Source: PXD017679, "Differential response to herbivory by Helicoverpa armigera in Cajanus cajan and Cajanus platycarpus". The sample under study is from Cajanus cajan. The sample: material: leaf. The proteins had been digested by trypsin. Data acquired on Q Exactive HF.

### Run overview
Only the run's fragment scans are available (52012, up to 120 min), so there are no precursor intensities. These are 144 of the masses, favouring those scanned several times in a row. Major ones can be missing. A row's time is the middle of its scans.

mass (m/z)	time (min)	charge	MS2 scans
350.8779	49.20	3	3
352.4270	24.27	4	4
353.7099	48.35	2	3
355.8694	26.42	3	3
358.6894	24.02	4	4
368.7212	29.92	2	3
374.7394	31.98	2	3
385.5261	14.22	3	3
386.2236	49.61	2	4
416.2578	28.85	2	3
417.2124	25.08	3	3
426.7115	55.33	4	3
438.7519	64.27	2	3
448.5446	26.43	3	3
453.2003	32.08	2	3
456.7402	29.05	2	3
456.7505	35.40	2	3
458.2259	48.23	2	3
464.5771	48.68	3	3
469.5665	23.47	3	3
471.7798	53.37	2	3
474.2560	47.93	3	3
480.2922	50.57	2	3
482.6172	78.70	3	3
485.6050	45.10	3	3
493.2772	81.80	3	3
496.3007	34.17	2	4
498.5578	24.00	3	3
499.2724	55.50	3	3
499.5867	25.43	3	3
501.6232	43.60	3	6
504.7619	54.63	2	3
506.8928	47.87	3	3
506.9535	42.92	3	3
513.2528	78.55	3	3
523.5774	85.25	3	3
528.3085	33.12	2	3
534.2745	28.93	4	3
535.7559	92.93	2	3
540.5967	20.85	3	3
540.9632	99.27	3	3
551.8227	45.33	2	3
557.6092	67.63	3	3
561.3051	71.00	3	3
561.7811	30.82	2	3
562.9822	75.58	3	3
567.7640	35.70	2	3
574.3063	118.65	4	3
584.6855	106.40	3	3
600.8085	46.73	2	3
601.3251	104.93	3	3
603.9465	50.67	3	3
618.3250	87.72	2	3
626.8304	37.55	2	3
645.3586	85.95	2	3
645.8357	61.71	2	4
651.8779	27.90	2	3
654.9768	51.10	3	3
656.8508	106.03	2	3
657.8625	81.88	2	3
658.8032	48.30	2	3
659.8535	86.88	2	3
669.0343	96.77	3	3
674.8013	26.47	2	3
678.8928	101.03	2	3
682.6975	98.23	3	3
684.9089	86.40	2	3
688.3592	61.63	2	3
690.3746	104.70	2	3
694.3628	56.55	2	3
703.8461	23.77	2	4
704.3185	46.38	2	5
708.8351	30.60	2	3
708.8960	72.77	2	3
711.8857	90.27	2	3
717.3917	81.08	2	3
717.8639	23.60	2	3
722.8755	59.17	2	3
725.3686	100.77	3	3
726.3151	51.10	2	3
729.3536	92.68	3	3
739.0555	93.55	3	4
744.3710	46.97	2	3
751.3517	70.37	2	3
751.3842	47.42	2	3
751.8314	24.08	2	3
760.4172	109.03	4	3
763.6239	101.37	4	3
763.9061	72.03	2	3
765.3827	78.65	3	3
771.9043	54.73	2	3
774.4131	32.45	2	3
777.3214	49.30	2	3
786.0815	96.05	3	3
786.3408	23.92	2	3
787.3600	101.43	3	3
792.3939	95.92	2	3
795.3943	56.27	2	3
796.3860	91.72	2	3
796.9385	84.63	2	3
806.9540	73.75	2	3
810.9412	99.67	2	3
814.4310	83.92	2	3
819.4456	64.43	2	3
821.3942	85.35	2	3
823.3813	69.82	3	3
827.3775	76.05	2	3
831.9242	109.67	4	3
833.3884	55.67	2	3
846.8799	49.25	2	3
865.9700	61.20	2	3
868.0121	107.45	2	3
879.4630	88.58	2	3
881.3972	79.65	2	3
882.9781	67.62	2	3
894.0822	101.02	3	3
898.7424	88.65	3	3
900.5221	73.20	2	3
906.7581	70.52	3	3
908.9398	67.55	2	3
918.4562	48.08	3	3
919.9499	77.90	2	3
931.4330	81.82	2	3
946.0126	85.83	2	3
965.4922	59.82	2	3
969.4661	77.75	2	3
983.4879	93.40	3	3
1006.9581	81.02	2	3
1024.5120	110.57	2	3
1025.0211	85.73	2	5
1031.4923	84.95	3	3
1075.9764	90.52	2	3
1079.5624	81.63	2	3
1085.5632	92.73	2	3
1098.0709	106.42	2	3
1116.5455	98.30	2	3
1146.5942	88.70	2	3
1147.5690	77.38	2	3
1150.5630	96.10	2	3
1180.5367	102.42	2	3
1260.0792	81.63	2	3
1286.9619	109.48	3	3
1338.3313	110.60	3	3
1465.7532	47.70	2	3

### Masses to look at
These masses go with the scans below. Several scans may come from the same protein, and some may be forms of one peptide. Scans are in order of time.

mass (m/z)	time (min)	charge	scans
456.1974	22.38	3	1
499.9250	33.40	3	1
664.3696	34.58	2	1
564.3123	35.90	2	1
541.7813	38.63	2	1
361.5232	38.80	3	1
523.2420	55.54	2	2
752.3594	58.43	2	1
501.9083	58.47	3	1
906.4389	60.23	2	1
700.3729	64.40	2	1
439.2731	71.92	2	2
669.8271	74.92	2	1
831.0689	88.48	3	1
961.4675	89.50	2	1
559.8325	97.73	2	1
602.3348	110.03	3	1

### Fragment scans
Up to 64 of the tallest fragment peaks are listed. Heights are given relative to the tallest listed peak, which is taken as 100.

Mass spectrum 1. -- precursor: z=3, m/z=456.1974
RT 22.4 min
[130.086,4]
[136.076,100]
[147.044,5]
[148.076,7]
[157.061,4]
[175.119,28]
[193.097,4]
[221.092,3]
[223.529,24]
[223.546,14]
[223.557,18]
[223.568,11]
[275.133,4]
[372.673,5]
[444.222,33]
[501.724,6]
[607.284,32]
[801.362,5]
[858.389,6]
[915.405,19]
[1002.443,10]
Leading candidate: YGGSSGGGHYGPDR
Confidence: 0.99
Source protein: Glycine-rich RNA-binding protein 10 (KK1_023744, A0A151T2M7)
Peaks accounted for: 136.076 [Imm-Y] | 175.119 [y1] | 193.097 [a2] | 221.092 [b2] | 372.673 [y6^2+] | 444.222 [y4] | 501.724 [y10^2+] | 607.284 [y5] | 801.362 [y7] | 858.389 [y8] | 915.405 [y9] | 1002.443 [y10]

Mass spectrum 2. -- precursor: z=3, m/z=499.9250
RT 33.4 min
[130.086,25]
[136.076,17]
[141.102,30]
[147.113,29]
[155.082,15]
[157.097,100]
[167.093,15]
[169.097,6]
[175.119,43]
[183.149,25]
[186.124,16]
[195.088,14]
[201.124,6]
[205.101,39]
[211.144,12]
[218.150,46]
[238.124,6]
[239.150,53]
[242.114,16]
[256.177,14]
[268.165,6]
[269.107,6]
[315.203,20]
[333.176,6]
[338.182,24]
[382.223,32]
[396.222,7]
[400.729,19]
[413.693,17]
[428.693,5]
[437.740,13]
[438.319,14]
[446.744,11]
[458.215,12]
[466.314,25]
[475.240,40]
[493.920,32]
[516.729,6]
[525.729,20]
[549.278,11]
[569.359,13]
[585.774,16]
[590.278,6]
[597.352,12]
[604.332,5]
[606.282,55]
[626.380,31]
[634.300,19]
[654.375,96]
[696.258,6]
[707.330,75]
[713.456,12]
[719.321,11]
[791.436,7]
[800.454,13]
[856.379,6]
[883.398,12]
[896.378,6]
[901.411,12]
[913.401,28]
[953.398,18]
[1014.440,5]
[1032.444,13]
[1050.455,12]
Leading candidate: VRPIMGHTMHYR
Confidence: 0.99
Source protein: Large ribosomal subunit protein uL23c (rpl23, A0A1D8DAU3)
Peaks accounted for: 136.076 [Imm-Y] | 167.093 [internal GH-CO] | 175.119 [y1] | 183.149 [internal PI-CO] | 195.088 [internal GH] | 211.144 [internal PI] | 238.124 [y3^2+] | 239.150 [b2-NH3] | 256.177 [b2] | 269.107 [internal MH] | 338.182 [y2] | 396.222 [b7^2+] | 413.693 [y6-H2O^2+] | 437.740 [b8-H2O^2+] | 438.319 [a4] | 446.744 [b8^2+] | 458.215 [y3-NH3] | 466.314 [b4] | 475.240 [y3] | 493.920 [precursor-H2O^3+] | 516.729 [y8^2+] | 569.359 [a5] | 597.352 [b5] | 606.282 [y4] | 626.380 [a6] | 654.375 [b6] | 707.330 [y5] | 791.436 [b7] | 883.398 [y7-H2O] | 901.411 [y7] | 1014.440 [y8-H2O] | 1032.444 [y8]
Likely co-fragmented peptide: TMPGSLGHEEQDAK, charge 3, m/z 500.57; its peaks: 147.113 [y1] | 218.150 [y2] | 333.176 [y3] | 590.278 [y5] | 719.321 [y6] | 856.379 [y7] | 913.401 [y8]

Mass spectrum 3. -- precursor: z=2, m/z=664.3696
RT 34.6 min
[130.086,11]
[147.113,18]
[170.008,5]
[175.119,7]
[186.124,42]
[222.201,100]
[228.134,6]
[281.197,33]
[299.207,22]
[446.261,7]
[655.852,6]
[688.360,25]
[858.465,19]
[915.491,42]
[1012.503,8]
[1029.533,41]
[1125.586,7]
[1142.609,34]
Leading candidate: GKLNGGINQEGIK
Confidence: 0.99
Source protein: a variant or close relative of Non-cyanogenic beta-glucosidase (KK1_013863, A0A151SUI0)
Peaks accounted for: 130.086 [y1-NH3] | 147.113 [y1] | 186.124 [b2] | 228.134 [internal LN] | 281.197 [b3-H2O] | 299.207 [b3] | 446.261 [y4] | 655.852 [precursor-NH3^2+] | 688.360 [y6] | 858.465 [y8] | 915.491 [y9] | 1012.503 [y10-NH3] | 1029.533 [y10] | 1125.586 [y11-NH3] | 1142.609 [y11]

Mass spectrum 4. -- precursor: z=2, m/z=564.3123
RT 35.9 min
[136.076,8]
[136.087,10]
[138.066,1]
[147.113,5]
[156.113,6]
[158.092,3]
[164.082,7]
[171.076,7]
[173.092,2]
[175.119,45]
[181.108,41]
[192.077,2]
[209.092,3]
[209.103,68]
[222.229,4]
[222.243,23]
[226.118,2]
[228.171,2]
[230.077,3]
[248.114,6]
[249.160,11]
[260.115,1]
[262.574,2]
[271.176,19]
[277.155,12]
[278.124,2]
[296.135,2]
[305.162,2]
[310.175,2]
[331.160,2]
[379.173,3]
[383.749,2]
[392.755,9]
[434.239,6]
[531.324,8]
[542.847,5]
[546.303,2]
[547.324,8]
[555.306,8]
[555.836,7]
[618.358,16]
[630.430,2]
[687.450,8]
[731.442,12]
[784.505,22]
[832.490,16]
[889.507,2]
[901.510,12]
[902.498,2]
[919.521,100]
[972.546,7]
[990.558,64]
Leading candidate: HASTLSGSVIR
Confidence: 0.99
Source protein: Polypyrimidine tract-binding protein isogeny 3 (KK1_027638, A0A151S711)
Peaks accounted for: 158.092 [y1-NH3] | 175.119 [y1] | 181.108 [a2] | 209.103 [b2] | 271.176 [y2-NH3] | 278.124 [b3-H2O] | 296.135 [b3] | 331.160 [internal SGSV] | 379.173 [b4-H2O] | 531.324 [y5] | 555.306 [precursor-H2O^2+] | 618.358 [y6] | 731.442 [y7] | 832.490 [y8] | 901.510 [y9-H2O] | 902.498 [y9-NH3] | 919.521 [y9] | 972.546 [y10-H2O] | 990.558 [y10]

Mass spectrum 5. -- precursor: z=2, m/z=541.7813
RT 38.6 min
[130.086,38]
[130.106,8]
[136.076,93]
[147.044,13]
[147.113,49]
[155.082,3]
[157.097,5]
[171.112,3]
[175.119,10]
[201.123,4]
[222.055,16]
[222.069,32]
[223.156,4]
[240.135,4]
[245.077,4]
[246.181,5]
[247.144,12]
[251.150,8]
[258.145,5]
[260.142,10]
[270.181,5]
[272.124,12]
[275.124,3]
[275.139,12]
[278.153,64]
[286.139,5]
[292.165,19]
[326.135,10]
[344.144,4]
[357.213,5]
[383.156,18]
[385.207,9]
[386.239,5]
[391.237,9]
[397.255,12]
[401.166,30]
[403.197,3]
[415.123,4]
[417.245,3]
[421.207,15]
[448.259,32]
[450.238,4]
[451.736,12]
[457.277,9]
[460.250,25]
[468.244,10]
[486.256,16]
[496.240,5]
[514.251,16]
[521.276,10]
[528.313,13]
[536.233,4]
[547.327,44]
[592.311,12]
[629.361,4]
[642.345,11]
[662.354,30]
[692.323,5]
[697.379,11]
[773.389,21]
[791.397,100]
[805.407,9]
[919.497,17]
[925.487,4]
Leading candidate: YKEDVGIMK
Confidence: 0.99
Source protein: Non-cyanogenic beta-glucosidase (KK1_013863, A0A151SUI0)
Peaks accounted for: 130.086 [y1-NH3] | 136.076 [Imm-Y] | 147.113 [y1] | 157.097 [internal VG] | 171.112 [internal GI] | 240.135 [internal KE-H2O] | 245.077 [internal ED] | 258.145 [internal KE] | 260.142 [y2-H2O] | 270.181 [internal VGI] | 272.124 [internal DVG] | 275.139 [b2-NH3] | 278.153 [y2] | 292.165 [b2] | 326.135 [internal EDV-H2O] | 344.144 [internal EDV] | 385.207 [internal DVGI] | 391.237 [y3] | 401.166 [internal EDVG] | 403.197 [b3-H2O] | 421.207 [b3] | 448.259 [y4] | 451.736 [y8-NH3^2+] | 460.250 [y8^2+] | 536.233 [b4] | 547.327 [y5] | 662.354 [y6] | 692.323 [b6] | 773.389 [y7-H2O] | 791.397 [y7] | 805.407 [b7] | 919.497 [y8]

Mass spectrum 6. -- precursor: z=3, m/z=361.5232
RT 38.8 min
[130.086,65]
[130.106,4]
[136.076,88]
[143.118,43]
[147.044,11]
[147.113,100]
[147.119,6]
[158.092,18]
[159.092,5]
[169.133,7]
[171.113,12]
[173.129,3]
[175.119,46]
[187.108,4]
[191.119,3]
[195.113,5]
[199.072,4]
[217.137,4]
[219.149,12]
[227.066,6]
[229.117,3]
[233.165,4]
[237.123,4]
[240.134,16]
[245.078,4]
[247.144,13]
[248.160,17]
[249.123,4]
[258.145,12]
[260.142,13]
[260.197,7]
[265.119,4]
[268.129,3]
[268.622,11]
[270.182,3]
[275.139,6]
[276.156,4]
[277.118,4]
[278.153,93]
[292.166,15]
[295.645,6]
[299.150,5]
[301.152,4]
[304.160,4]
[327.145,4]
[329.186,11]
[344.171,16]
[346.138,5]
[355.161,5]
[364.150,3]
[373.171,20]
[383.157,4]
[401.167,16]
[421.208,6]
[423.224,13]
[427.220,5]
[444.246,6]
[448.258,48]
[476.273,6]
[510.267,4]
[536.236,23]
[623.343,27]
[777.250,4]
The same neutral mass as scan 5, in a different charge state and at about the same time. Recurring here: that scan's b2, b3, b4, y1, y2 and y4.
Leading candidate: YKEDVGIMK
Confidence: 0.99
Source protein: Non-cyanogenic beta-glucosidase (KK1_013863, A0A151SUI0)
Peaks accounted for: 130.086 [y1-NH3] | 136.076 [Imm-Y] | 143.118 [internal GI-CO] | 147.113 [y1] | 171.113 [internal GI] | 227.066 [internal ED-H2O] | 240.134 [internal KE-H2O] | 245.078 [internal ED] | 258.145 [internal KE] | 260.142 [y2-H2O] | 268.622 [b4^2+] | 270.182 [internal VGI] | 275.139 [b2-NH3] | 278.153 [y2] | 292.166 [b2] | 355.161 [internal KED-H2O] | 373.171 [internal KED] | 401.167 [internal EDVG] | 421.208 [b3] | 448.258 [y4] | 536.236 [b4]

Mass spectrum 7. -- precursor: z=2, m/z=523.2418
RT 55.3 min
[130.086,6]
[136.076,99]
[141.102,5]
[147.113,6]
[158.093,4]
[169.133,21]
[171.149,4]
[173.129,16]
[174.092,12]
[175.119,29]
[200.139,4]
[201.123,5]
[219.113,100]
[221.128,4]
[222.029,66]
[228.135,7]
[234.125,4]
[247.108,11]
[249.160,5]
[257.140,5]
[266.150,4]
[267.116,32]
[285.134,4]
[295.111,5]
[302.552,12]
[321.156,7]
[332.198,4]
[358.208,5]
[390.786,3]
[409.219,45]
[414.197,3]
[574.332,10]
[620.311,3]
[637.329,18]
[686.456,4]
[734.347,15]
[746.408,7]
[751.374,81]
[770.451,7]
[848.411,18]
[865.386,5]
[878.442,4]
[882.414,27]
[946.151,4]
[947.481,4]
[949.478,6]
Leading candidate: YMNLDAYR
Confidence: 0.99
Source protein: Non-cyanogenic beta-glucosidase (KK1_013863, A0A151SUI0)
Peaks accounted for: 136.076 [Imm-Y] | 158.093 [y1-NH3] | 175.119 [y1] | 200.139 [internal NL-CO] | 228.135 [internal NL] | 267.116 [a2] | 295.111 [b2] | 321.156 [y2-NH3] | 409.219 [y3] | 414.197 [internal NLDA] | 637.329 [y5] | 734.347 [y6-NH3] | 751.374 [y6] | 865.386 [y7-NH3] | 882.414 [y7]

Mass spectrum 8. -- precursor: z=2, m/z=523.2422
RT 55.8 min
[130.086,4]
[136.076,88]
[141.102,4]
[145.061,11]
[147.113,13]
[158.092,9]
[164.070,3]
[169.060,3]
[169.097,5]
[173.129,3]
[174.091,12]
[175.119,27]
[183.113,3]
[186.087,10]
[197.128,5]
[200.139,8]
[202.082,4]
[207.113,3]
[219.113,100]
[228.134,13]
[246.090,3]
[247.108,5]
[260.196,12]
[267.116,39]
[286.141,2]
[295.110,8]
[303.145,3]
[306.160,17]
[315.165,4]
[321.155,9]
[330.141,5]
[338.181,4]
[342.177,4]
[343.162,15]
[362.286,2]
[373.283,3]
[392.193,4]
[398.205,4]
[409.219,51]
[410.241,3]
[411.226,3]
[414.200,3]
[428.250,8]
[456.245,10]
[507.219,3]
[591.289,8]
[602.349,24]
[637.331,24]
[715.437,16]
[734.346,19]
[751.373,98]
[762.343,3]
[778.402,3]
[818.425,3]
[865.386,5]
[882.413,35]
The same precursor as scan 7. Recurring here: scan 7's b2, y1, y3, y5, y6 and y7.
Leading candidate: YMNLDAYR
Confidence: 0.99
Source protein: Non-cyanogenic beta-glucosidase (KK1_013863, A0A151SUI0)
Peaks accounted for: 136.076 [Imm-Y] | 158.092 [y1-NH3] | 175.119 [y1] | 200.139 [internal NL-CO] | 228.134 [internal NL] | 246.090 [internal MN] | 267.116 [a2] | 295.110 [b2] | 321.155 [y2-NH3] | 338.181 [y2] | 343.162 [internal NLD] | 392.193 [y3-NH3] | 409.219 [y3] | 414.200 [internal NLDA] | 507.219 [y4-NH3] | 637.331 [y5] | 734.346 [y6-NH3] | 751.373 [y6] | 865.386 [y7-NH3] | 882.413 [y7]
Likely co-fragmented peptide: SGGQLGGDLLK, charge 2, m/z 522.79; its peaks: 145.061 [b2] | 147.113 [y1] | 202.082 [b3] | 260.196 [y2] | 330.141 [b4] | 373.283 [y3] | 602.349 [y6] | 715.437 [y7]

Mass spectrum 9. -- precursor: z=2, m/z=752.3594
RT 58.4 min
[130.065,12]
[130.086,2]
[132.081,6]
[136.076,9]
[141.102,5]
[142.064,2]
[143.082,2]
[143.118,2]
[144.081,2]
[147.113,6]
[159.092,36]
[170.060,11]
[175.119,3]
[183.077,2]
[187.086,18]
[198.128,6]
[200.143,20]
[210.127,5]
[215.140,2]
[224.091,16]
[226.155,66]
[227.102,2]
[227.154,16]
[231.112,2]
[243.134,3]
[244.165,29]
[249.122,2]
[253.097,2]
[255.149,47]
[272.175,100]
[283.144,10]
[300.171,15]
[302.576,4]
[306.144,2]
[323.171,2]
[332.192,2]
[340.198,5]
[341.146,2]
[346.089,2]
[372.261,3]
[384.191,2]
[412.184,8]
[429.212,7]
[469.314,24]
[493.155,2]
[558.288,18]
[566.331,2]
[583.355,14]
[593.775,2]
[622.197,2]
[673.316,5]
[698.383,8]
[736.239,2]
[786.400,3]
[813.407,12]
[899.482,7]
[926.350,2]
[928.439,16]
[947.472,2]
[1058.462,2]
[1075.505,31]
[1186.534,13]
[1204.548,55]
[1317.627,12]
Leading candidate: WIEFDDDNPKPK
Confidence: 0.99
Source protein: Ubiquitin carboxyl-terminal hydrolase (KK1_000262, A0A151SH96)
Peaks accounted for: 130.086 [y1-NH3] | 147.113 [y1] | 159.092 [Imm-W] | 215.140 [internal IE-CO] | 226.155 [y2-H2O] | 243.134 [internal IE] | 244.165 [y2] | 272.175 [a2] | 300.171 [b2] | 340.198 [internal NPK] | 346.089 [internal DDD] | 372.261 [y3] | 429.212 [b3] | 469.314 [y4] | 493.155 [internal FDDD] | 566.331 [y5-NH3] | 583.355 [y5] | 593.775 [y10-H2O^2+] | 698.383 [y6] | 813.407 [y7] | 928.439 [y8] | 1075.505 [y9] | 1186.534 [y10-H2O] | 1204.548 [y10] | 1317.627 [y11]

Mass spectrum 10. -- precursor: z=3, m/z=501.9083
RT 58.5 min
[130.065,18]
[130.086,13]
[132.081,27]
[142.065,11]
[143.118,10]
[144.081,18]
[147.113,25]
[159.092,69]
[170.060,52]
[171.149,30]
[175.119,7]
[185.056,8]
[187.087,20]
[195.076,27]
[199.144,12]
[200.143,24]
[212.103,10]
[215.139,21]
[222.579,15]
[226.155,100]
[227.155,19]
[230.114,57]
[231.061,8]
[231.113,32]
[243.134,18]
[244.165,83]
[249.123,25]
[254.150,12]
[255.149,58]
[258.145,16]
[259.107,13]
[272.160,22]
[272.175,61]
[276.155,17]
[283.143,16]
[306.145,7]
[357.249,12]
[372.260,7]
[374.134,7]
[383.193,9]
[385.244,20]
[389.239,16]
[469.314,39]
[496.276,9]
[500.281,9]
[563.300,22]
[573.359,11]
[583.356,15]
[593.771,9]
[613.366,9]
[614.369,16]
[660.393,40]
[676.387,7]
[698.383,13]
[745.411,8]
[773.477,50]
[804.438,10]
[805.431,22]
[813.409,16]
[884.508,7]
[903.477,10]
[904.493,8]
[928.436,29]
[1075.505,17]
Same neutral mass as scan 9, at another charge and at about the same time. The peaks in common include scan 9's y2, y3, y4, y5, y6, y7, y8 and y9.
Leading candidate: WIEFDDDNPKPK
Confidence: 0.99
Source protein: Ubiquitin carboxyl-terminal hydrolase (KK1_000262, A0A151SH96)
Peaks accounted for: 130.086 [y1-NH3] | 147.113 [y1] | 159.092 [Imm-W] | 226.155 [y2-H2O] | 244.165 [y2] | 272.175 [a2] | 372.260 [y3] | 469.314 [y4] | 583.356 [y5] | 593.771 [y10-H2O^2+] | 698.383 [y6] | 813.409 [y7] | 928.436 [y8] | 1075.505 [y9]

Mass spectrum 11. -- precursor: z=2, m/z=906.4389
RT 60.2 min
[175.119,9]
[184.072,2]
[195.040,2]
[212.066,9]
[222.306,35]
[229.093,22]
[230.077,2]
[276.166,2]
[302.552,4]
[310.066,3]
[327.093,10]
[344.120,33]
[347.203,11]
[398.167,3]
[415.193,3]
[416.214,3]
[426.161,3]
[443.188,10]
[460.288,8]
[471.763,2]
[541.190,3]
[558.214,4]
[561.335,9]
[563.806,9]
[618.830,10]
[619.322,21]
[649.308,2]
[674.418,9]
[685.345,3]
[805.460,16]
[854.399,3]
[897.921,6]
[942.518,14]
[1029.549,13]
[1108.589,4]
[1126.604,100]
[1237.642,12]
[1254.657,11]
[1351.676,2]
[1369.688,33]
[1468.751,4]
Leading candidate: NNDVDQPSHMLTIATR
Confidence: 0.99
Source protein: Ubiquitin carboxyl-terminal hydrolase (KK1_000262, A0A151SH96)
Peaks accounted for: 175.119 [y1] | 212.066 [b2-NH3] | 229.093 [b2] | 230.077 [internal ND] | 276.166 [y2] | 327.093 [b3-NH3] | 344.120 [b3] | 347.203 [y3] | 415.193 [a4] | 426.161 [b4-NH3] | 443.188 [b4] | 460.288 [y4] | 471.763 [y8^2+] | 541.190 [b5-NH3] | 558.214 [b5] | 561.335 [y5] | 563.806 [y10^2+] | 618.830 [y11-H2O^2+] | 619.322 [y11-NH3^2+] | 674.418 [y6] | 685.345 [y12^2+] | 805.460 [y7] | 897.921 [precursor-NH3^2+] | 942.518 [y8] | 1029.549 [y9] | 1108.589 [y10-H2O] | 1126.604 [y10] | 1237.642 [y11-NH3] | 1254.657 [y11] | 1351.676 [y12-H2O] | 1369.688 [y12] | 1468.751 [y13]

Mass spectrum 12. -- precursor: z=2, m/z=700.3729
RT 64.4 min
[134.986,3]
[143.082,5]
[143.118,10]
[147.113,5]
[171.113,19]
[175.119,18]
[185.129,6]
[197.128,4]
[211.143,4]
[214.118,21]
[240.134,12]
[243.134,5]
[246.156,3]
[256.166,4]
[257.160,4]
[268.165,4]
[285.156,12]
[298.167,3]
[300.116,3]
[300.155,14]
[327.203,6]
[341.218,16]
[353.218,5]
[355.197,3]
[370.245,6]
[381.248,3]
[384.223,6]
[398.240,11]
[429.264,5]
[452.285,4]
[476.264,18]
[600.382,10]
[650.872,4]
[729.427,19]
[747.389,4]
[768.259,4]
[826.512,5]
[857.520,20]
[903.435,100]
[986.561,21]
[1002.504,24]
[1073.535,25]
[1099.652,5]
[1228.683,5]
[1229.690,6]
Leading candidate: AAALAVPTNDMAVR
Confidence: 0.99
Source protein: U4/U6 small nuclear ribonucleoprotein PRP4-like protein (KK1_006332, A0A151U351)
Peaks accounted for: 143.082 [b2] | 143.118 [internal AV-CO] | 171.113 [internal AV] | 175.119 [y1] | 185.129 [internal AL] | 197.128 [internal VP] | 214.118 [b3] | 256.166 [internal AAL] | 257.160 [y2-NH3] | 268.165 [internal AVP] | 327.203 [b4] | 370.245 [a5] | 381.248 [internal LAVP] | 398.240 [b5] | 476.264 [y4] | 903.435 [y8] | 1002.504 [y9] | 1073.535 [y10]

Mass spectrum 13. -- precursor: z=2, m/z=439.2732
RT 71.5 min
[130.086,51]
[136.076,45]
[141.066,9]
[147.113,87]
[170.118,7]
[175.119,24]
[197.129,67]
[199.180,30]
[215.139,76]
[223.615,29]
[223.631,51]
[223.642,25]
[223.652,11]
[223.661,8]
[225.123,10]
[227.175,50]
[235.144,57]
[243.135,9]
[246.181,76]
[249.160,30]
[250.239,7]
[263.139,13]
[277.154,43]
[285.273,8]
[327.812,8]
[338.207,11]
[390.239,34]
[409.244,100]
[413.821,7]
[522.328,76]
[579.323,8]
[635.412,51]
Leading candidate: ELLLYVK
Confidence: 0.90
Source protein: a variant or close relative of Non-cyanogenic beta-glucosidase (KK1_013863, A0A151SUI0)
Peaks accounted for: 130.086 [y1-NH3] | 136.076 [Imm-Y] | 147.113 [y1] | 199.180 [internal LL-CO] | 215.139 [a2] | 225.123 [b2-H2O] | 227.175 [internal LL] | 235.144 [internal YV-CO] | 243.135 [b2] | 246.181 [y2] | 249.160 [internal LY-CO] | 263.139 [internal YV] | 277.154 [internal LY] | 338.207 [b3-H2O] | 390.239 [internal LLY] | 409.244 [y3] | 522.328 [y4] | 635.412 [y5]

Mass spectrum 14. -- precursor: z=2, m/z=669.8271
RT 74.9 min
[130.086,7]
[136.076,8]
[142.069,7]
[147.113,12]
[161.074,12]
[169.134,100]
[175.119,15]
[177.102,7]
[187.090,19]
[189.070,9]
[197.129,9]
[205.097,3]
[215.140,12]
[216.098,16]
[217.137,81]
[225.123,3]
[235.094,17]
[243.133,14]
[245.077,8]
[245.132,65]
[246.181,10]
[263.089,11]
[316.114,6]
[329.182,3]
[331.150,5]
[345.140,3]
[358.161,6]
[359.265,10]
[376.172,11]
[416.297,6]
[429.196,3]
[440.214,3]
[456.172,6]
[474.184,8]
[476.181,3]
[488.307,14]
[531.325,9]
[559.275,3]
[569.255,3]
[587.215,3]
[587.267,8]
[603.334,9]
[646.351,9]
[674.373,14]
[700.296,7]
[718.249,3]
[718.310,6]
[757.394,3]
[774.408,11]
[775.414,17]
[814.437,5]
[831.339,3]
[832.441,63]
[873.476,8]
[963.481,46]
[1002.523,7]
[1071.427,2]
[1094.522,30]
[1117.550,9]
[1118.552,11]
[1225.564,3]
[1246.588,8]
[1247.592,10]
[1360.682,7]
Leading candidate: LMMMGTADEVIK
Confidence: 0.98
Source protein: Ubiquitin carboxyl-terminal hydrolase (KK1_000262, A0A151SH96)
Peaks accounted for: 130.086 [y1-NH3] | 147.113 [y1] | 161.074 [internal MG-CO] | 189.070 [internal MG] | 217.137 [a2] | 235.094 [internal MM-CO] | 245.077 [internal DE] | 245.132 [b2] | 263.089 [internal MM] | 316.114 [internal ADE] | 345.140 [internal GTAD] | 358.161 [b3-H2O] | 359.265 [y3] | 376.172 [b3] | 488.307 [y4] | 603.334 [y5] | 674.373 [y6] | 718.310 [b7-H2O] | 775.414 [y7] | 814.437 [y8-H2O] | 832.441 [y8] | 963.481 [y9] | 1094.522 [y10] | 1225.564 [y11]

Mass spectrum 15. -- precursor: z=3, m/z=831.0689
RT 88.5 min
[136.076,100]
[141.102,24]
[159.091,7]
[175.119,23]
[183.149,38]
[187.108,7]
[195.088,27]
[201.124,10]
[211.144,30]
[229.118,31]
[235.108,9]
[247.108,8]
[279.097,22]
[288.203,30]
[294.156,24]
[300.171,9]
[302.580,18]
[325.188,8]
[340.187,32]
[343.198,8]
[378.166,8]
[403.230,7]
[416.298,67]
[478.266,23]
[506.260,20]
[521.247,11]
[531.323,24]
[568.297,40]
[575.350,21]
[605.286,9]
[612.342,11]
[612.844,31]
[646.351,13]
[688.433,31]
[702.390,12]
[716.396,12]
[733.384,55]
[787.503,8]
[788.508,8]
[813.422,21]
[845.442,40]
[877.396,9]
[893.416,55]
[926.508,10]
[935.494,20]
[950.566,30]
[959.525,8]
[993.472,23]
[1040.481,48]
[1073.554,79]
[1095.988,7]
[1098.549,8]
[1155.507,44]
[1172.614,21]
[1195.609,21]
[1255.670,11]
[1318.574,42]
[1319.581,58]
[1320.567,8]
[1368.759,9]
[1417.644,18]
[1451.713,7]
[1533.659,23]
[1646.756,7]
Leading candidate: KVDYPLELDVYDFC(cam)SDDLRK at M+1
Confidence: 0.99
Source protein: Ubiquitin carboxyl-terminal hydrolase (KK1_000262, A0A151SH96)
Peaks accounted for: 136.076 [Imm-Y] | 201.124 [internal LD-CO] | 211.144 [b2-NH3] | 229.118 [internal LD] | 279.097 [internal DY] | 325.188 [b3-H2O] | 340.187 [internal PLE] | 343.198 [b3] | 378.166 [internal VDY] | 416.298 [y3] | 478.266 [a4] | 506.260 [b4] | 531.323 [y4] | 568.297 [internal PLELD] | 646.351 [y5] | 716.396 [b6] | 733.384 [y6] | 845.442 [b7] | 893.416 [y7] | 1040.481 [y8] | 1073.554 [b9] | 1155.507 [y9] | 1172.614 [b10] | 1318.574 [y10] | 1319.581 [y10 isotope] | 1417.644 [y11]

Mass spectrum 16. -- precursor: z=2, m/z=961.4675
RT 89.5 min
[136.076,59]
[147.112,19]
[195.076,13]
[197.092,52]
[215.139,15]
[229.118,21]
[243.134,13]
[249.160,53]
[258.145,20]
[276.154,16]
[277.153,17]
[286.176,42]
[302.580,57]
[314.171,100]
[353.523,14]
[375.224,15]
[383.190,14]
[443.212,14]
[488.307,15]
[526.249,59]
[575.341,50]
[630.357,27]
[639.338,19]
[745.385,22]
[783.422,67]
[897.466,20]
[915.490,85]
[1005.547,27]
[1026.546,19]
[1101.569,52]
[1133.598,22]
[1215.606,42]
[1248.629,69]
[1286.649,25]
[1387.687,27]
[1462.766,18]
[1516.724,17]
Leading candidate: unassigned

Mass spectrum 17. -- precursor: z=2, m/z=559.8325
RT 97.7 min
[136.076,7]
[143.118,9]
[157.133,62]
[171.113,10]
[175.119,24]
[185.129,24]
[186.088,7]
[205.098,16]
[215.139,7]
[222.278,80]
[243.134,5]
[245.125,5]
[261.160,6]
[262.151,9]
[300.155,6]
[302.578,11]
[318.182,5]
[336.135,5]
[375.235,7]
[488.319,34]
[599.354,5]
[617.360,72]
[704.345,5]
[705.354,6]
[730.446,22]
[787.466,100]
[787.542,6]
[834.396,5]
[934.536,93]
Leading candidate: ALFGIELISR
Confidence: 0.99
Source protein: Ubiquitin carboxyl-terminal hydrolase (KK1_000262, A0A151SH96)
Peaks accounted for: 143.118 [internal GI-CO] | 157.133 [a2] | 171.113 [internal GI] | 175.119 [y1] | 185.129 [b2] | 205.098 [internal FG] | 215.139 [internal IE-CO] | 243.134 [internal IE] | 245.125 [y2-NH3] | 261.160 [internal LF] | 262.151 [y2] | 300.155 [internal GIE] | 318.182 [internal LFG] | 375.235 [y3] | 488.319 [y4] | 599.354 [y5-H2O] | 617.360 [y5] | 730.446 [y6] | 787.466 [y7] | 934.536 [y8]

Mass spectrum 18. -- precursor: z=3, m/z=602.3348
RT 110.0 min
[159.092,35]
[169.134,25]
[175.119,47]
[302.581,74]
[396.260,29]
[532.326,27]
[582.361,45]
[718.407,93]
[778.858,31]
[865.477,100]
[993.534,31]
Leading candidate: SVKPVAPMQFWMLLR at M+2
Confidence: 0.90
Source protein: Ubiquitin carboxyl-terminal hydrolase (KK1_000262, A0A151SH96)
Peaks accounted for: 159.092 [Imm-W] | 175.119 [y1] | 396.260 [internal KPVA] | 532.326 [y4] | 582.361 [b6] | 718.407 [y5] | 865.477 [y6] | 993.534 [y7]

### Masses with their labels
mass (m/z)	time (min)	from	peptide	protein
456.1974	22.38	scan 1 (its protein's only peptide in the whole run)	YGGSSGGGHYGPDR	Glycine-rich RNA-binding protein 10 (A0A151T2M7) (rests on one peptide)
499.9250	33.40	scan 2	VRPIMGHTMHYR	rpl23
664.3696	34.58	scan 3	GKLNGGINQEGIK	a variant or close relative of Non-cyanogenic beta-glucosidase (A0A151SUI0)
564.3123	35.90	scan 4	HASTLSGSVIR	Polypyrimidine tract-binding protein isogeny 3 (A0A151S711)
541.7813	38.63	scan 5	YKEDVGIMK	Non-cyanogenic beta-glucosidase (A0A151SUI0)
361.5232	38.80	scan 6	YKEDVGIMK	Non-cyanogenic beta-glucosidase (A0A151SUI0)
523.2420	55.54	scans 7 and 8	YMNLDAYR	Non-cyanogenic beta-glucosidase (A0A151SUI0)
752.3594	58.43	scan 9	WIEFDDDNPKPK	Ubiquitin carboxyl-terminal hydrolase (A0A151SH96)
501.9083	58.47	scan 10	WIEFDDDNPKPK	Ubiquitin carboxyl-terminal hydrolase (A0A151SH96)
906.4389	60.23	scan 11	NNDVDQPSHMLTIATR	Ubiquitin carboxyl-terminal hydrolase (A0A151SH96)
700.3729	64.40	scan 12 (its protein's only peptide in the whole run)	AAALAVPTNDMAVR	U4/U6 small nuclear ribonucleoprotein PRP4-like protein (A0A151U351) (rests on one peptide)
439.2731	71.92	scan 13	ELLLYVK	a variant or close relative of Non-cyanogenic beta-glucosidase (A0A151SUI0)
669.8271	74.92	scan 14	LMMMGTADEVIK	Ubiquitin carboxyl-terminal hydrolase (A0A151SH96)
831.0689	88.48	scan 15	KVDYPLELDVYDFC(cam)SDDLRK at M+1	Ubiquitin carboxyl-terminal hydrolase (A0A151SH96)
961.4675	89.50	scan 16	not assigned	-
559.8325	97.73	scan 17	ALFGIELISR	Ubiquitin carboxyl-terminal hydrolase (A0A151SH96)
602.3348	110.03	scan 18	SVKPVAPMQFWMLLR at M+2	Ubiquitin carboxyl-terminal hydrolase (A0A151SH96)

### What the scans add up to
- Scans 3, 5, 6, 7, 8 and 13: 4 peptides of Non-cyanogenic beta-glucosidase (KK1_013863, A0A151SUI0) or of its close relatives.
- Scans 9, 10, 11, 14, 15, 17 and 18: 6 peptides of Ubiquitin carboxyl-terminal hydrolase (KK1_000262, A0A151SH96). These scans cover residues 24-35, 125-140, 149-163, 211-220, 310-329 and 424-435 of its 464 residues.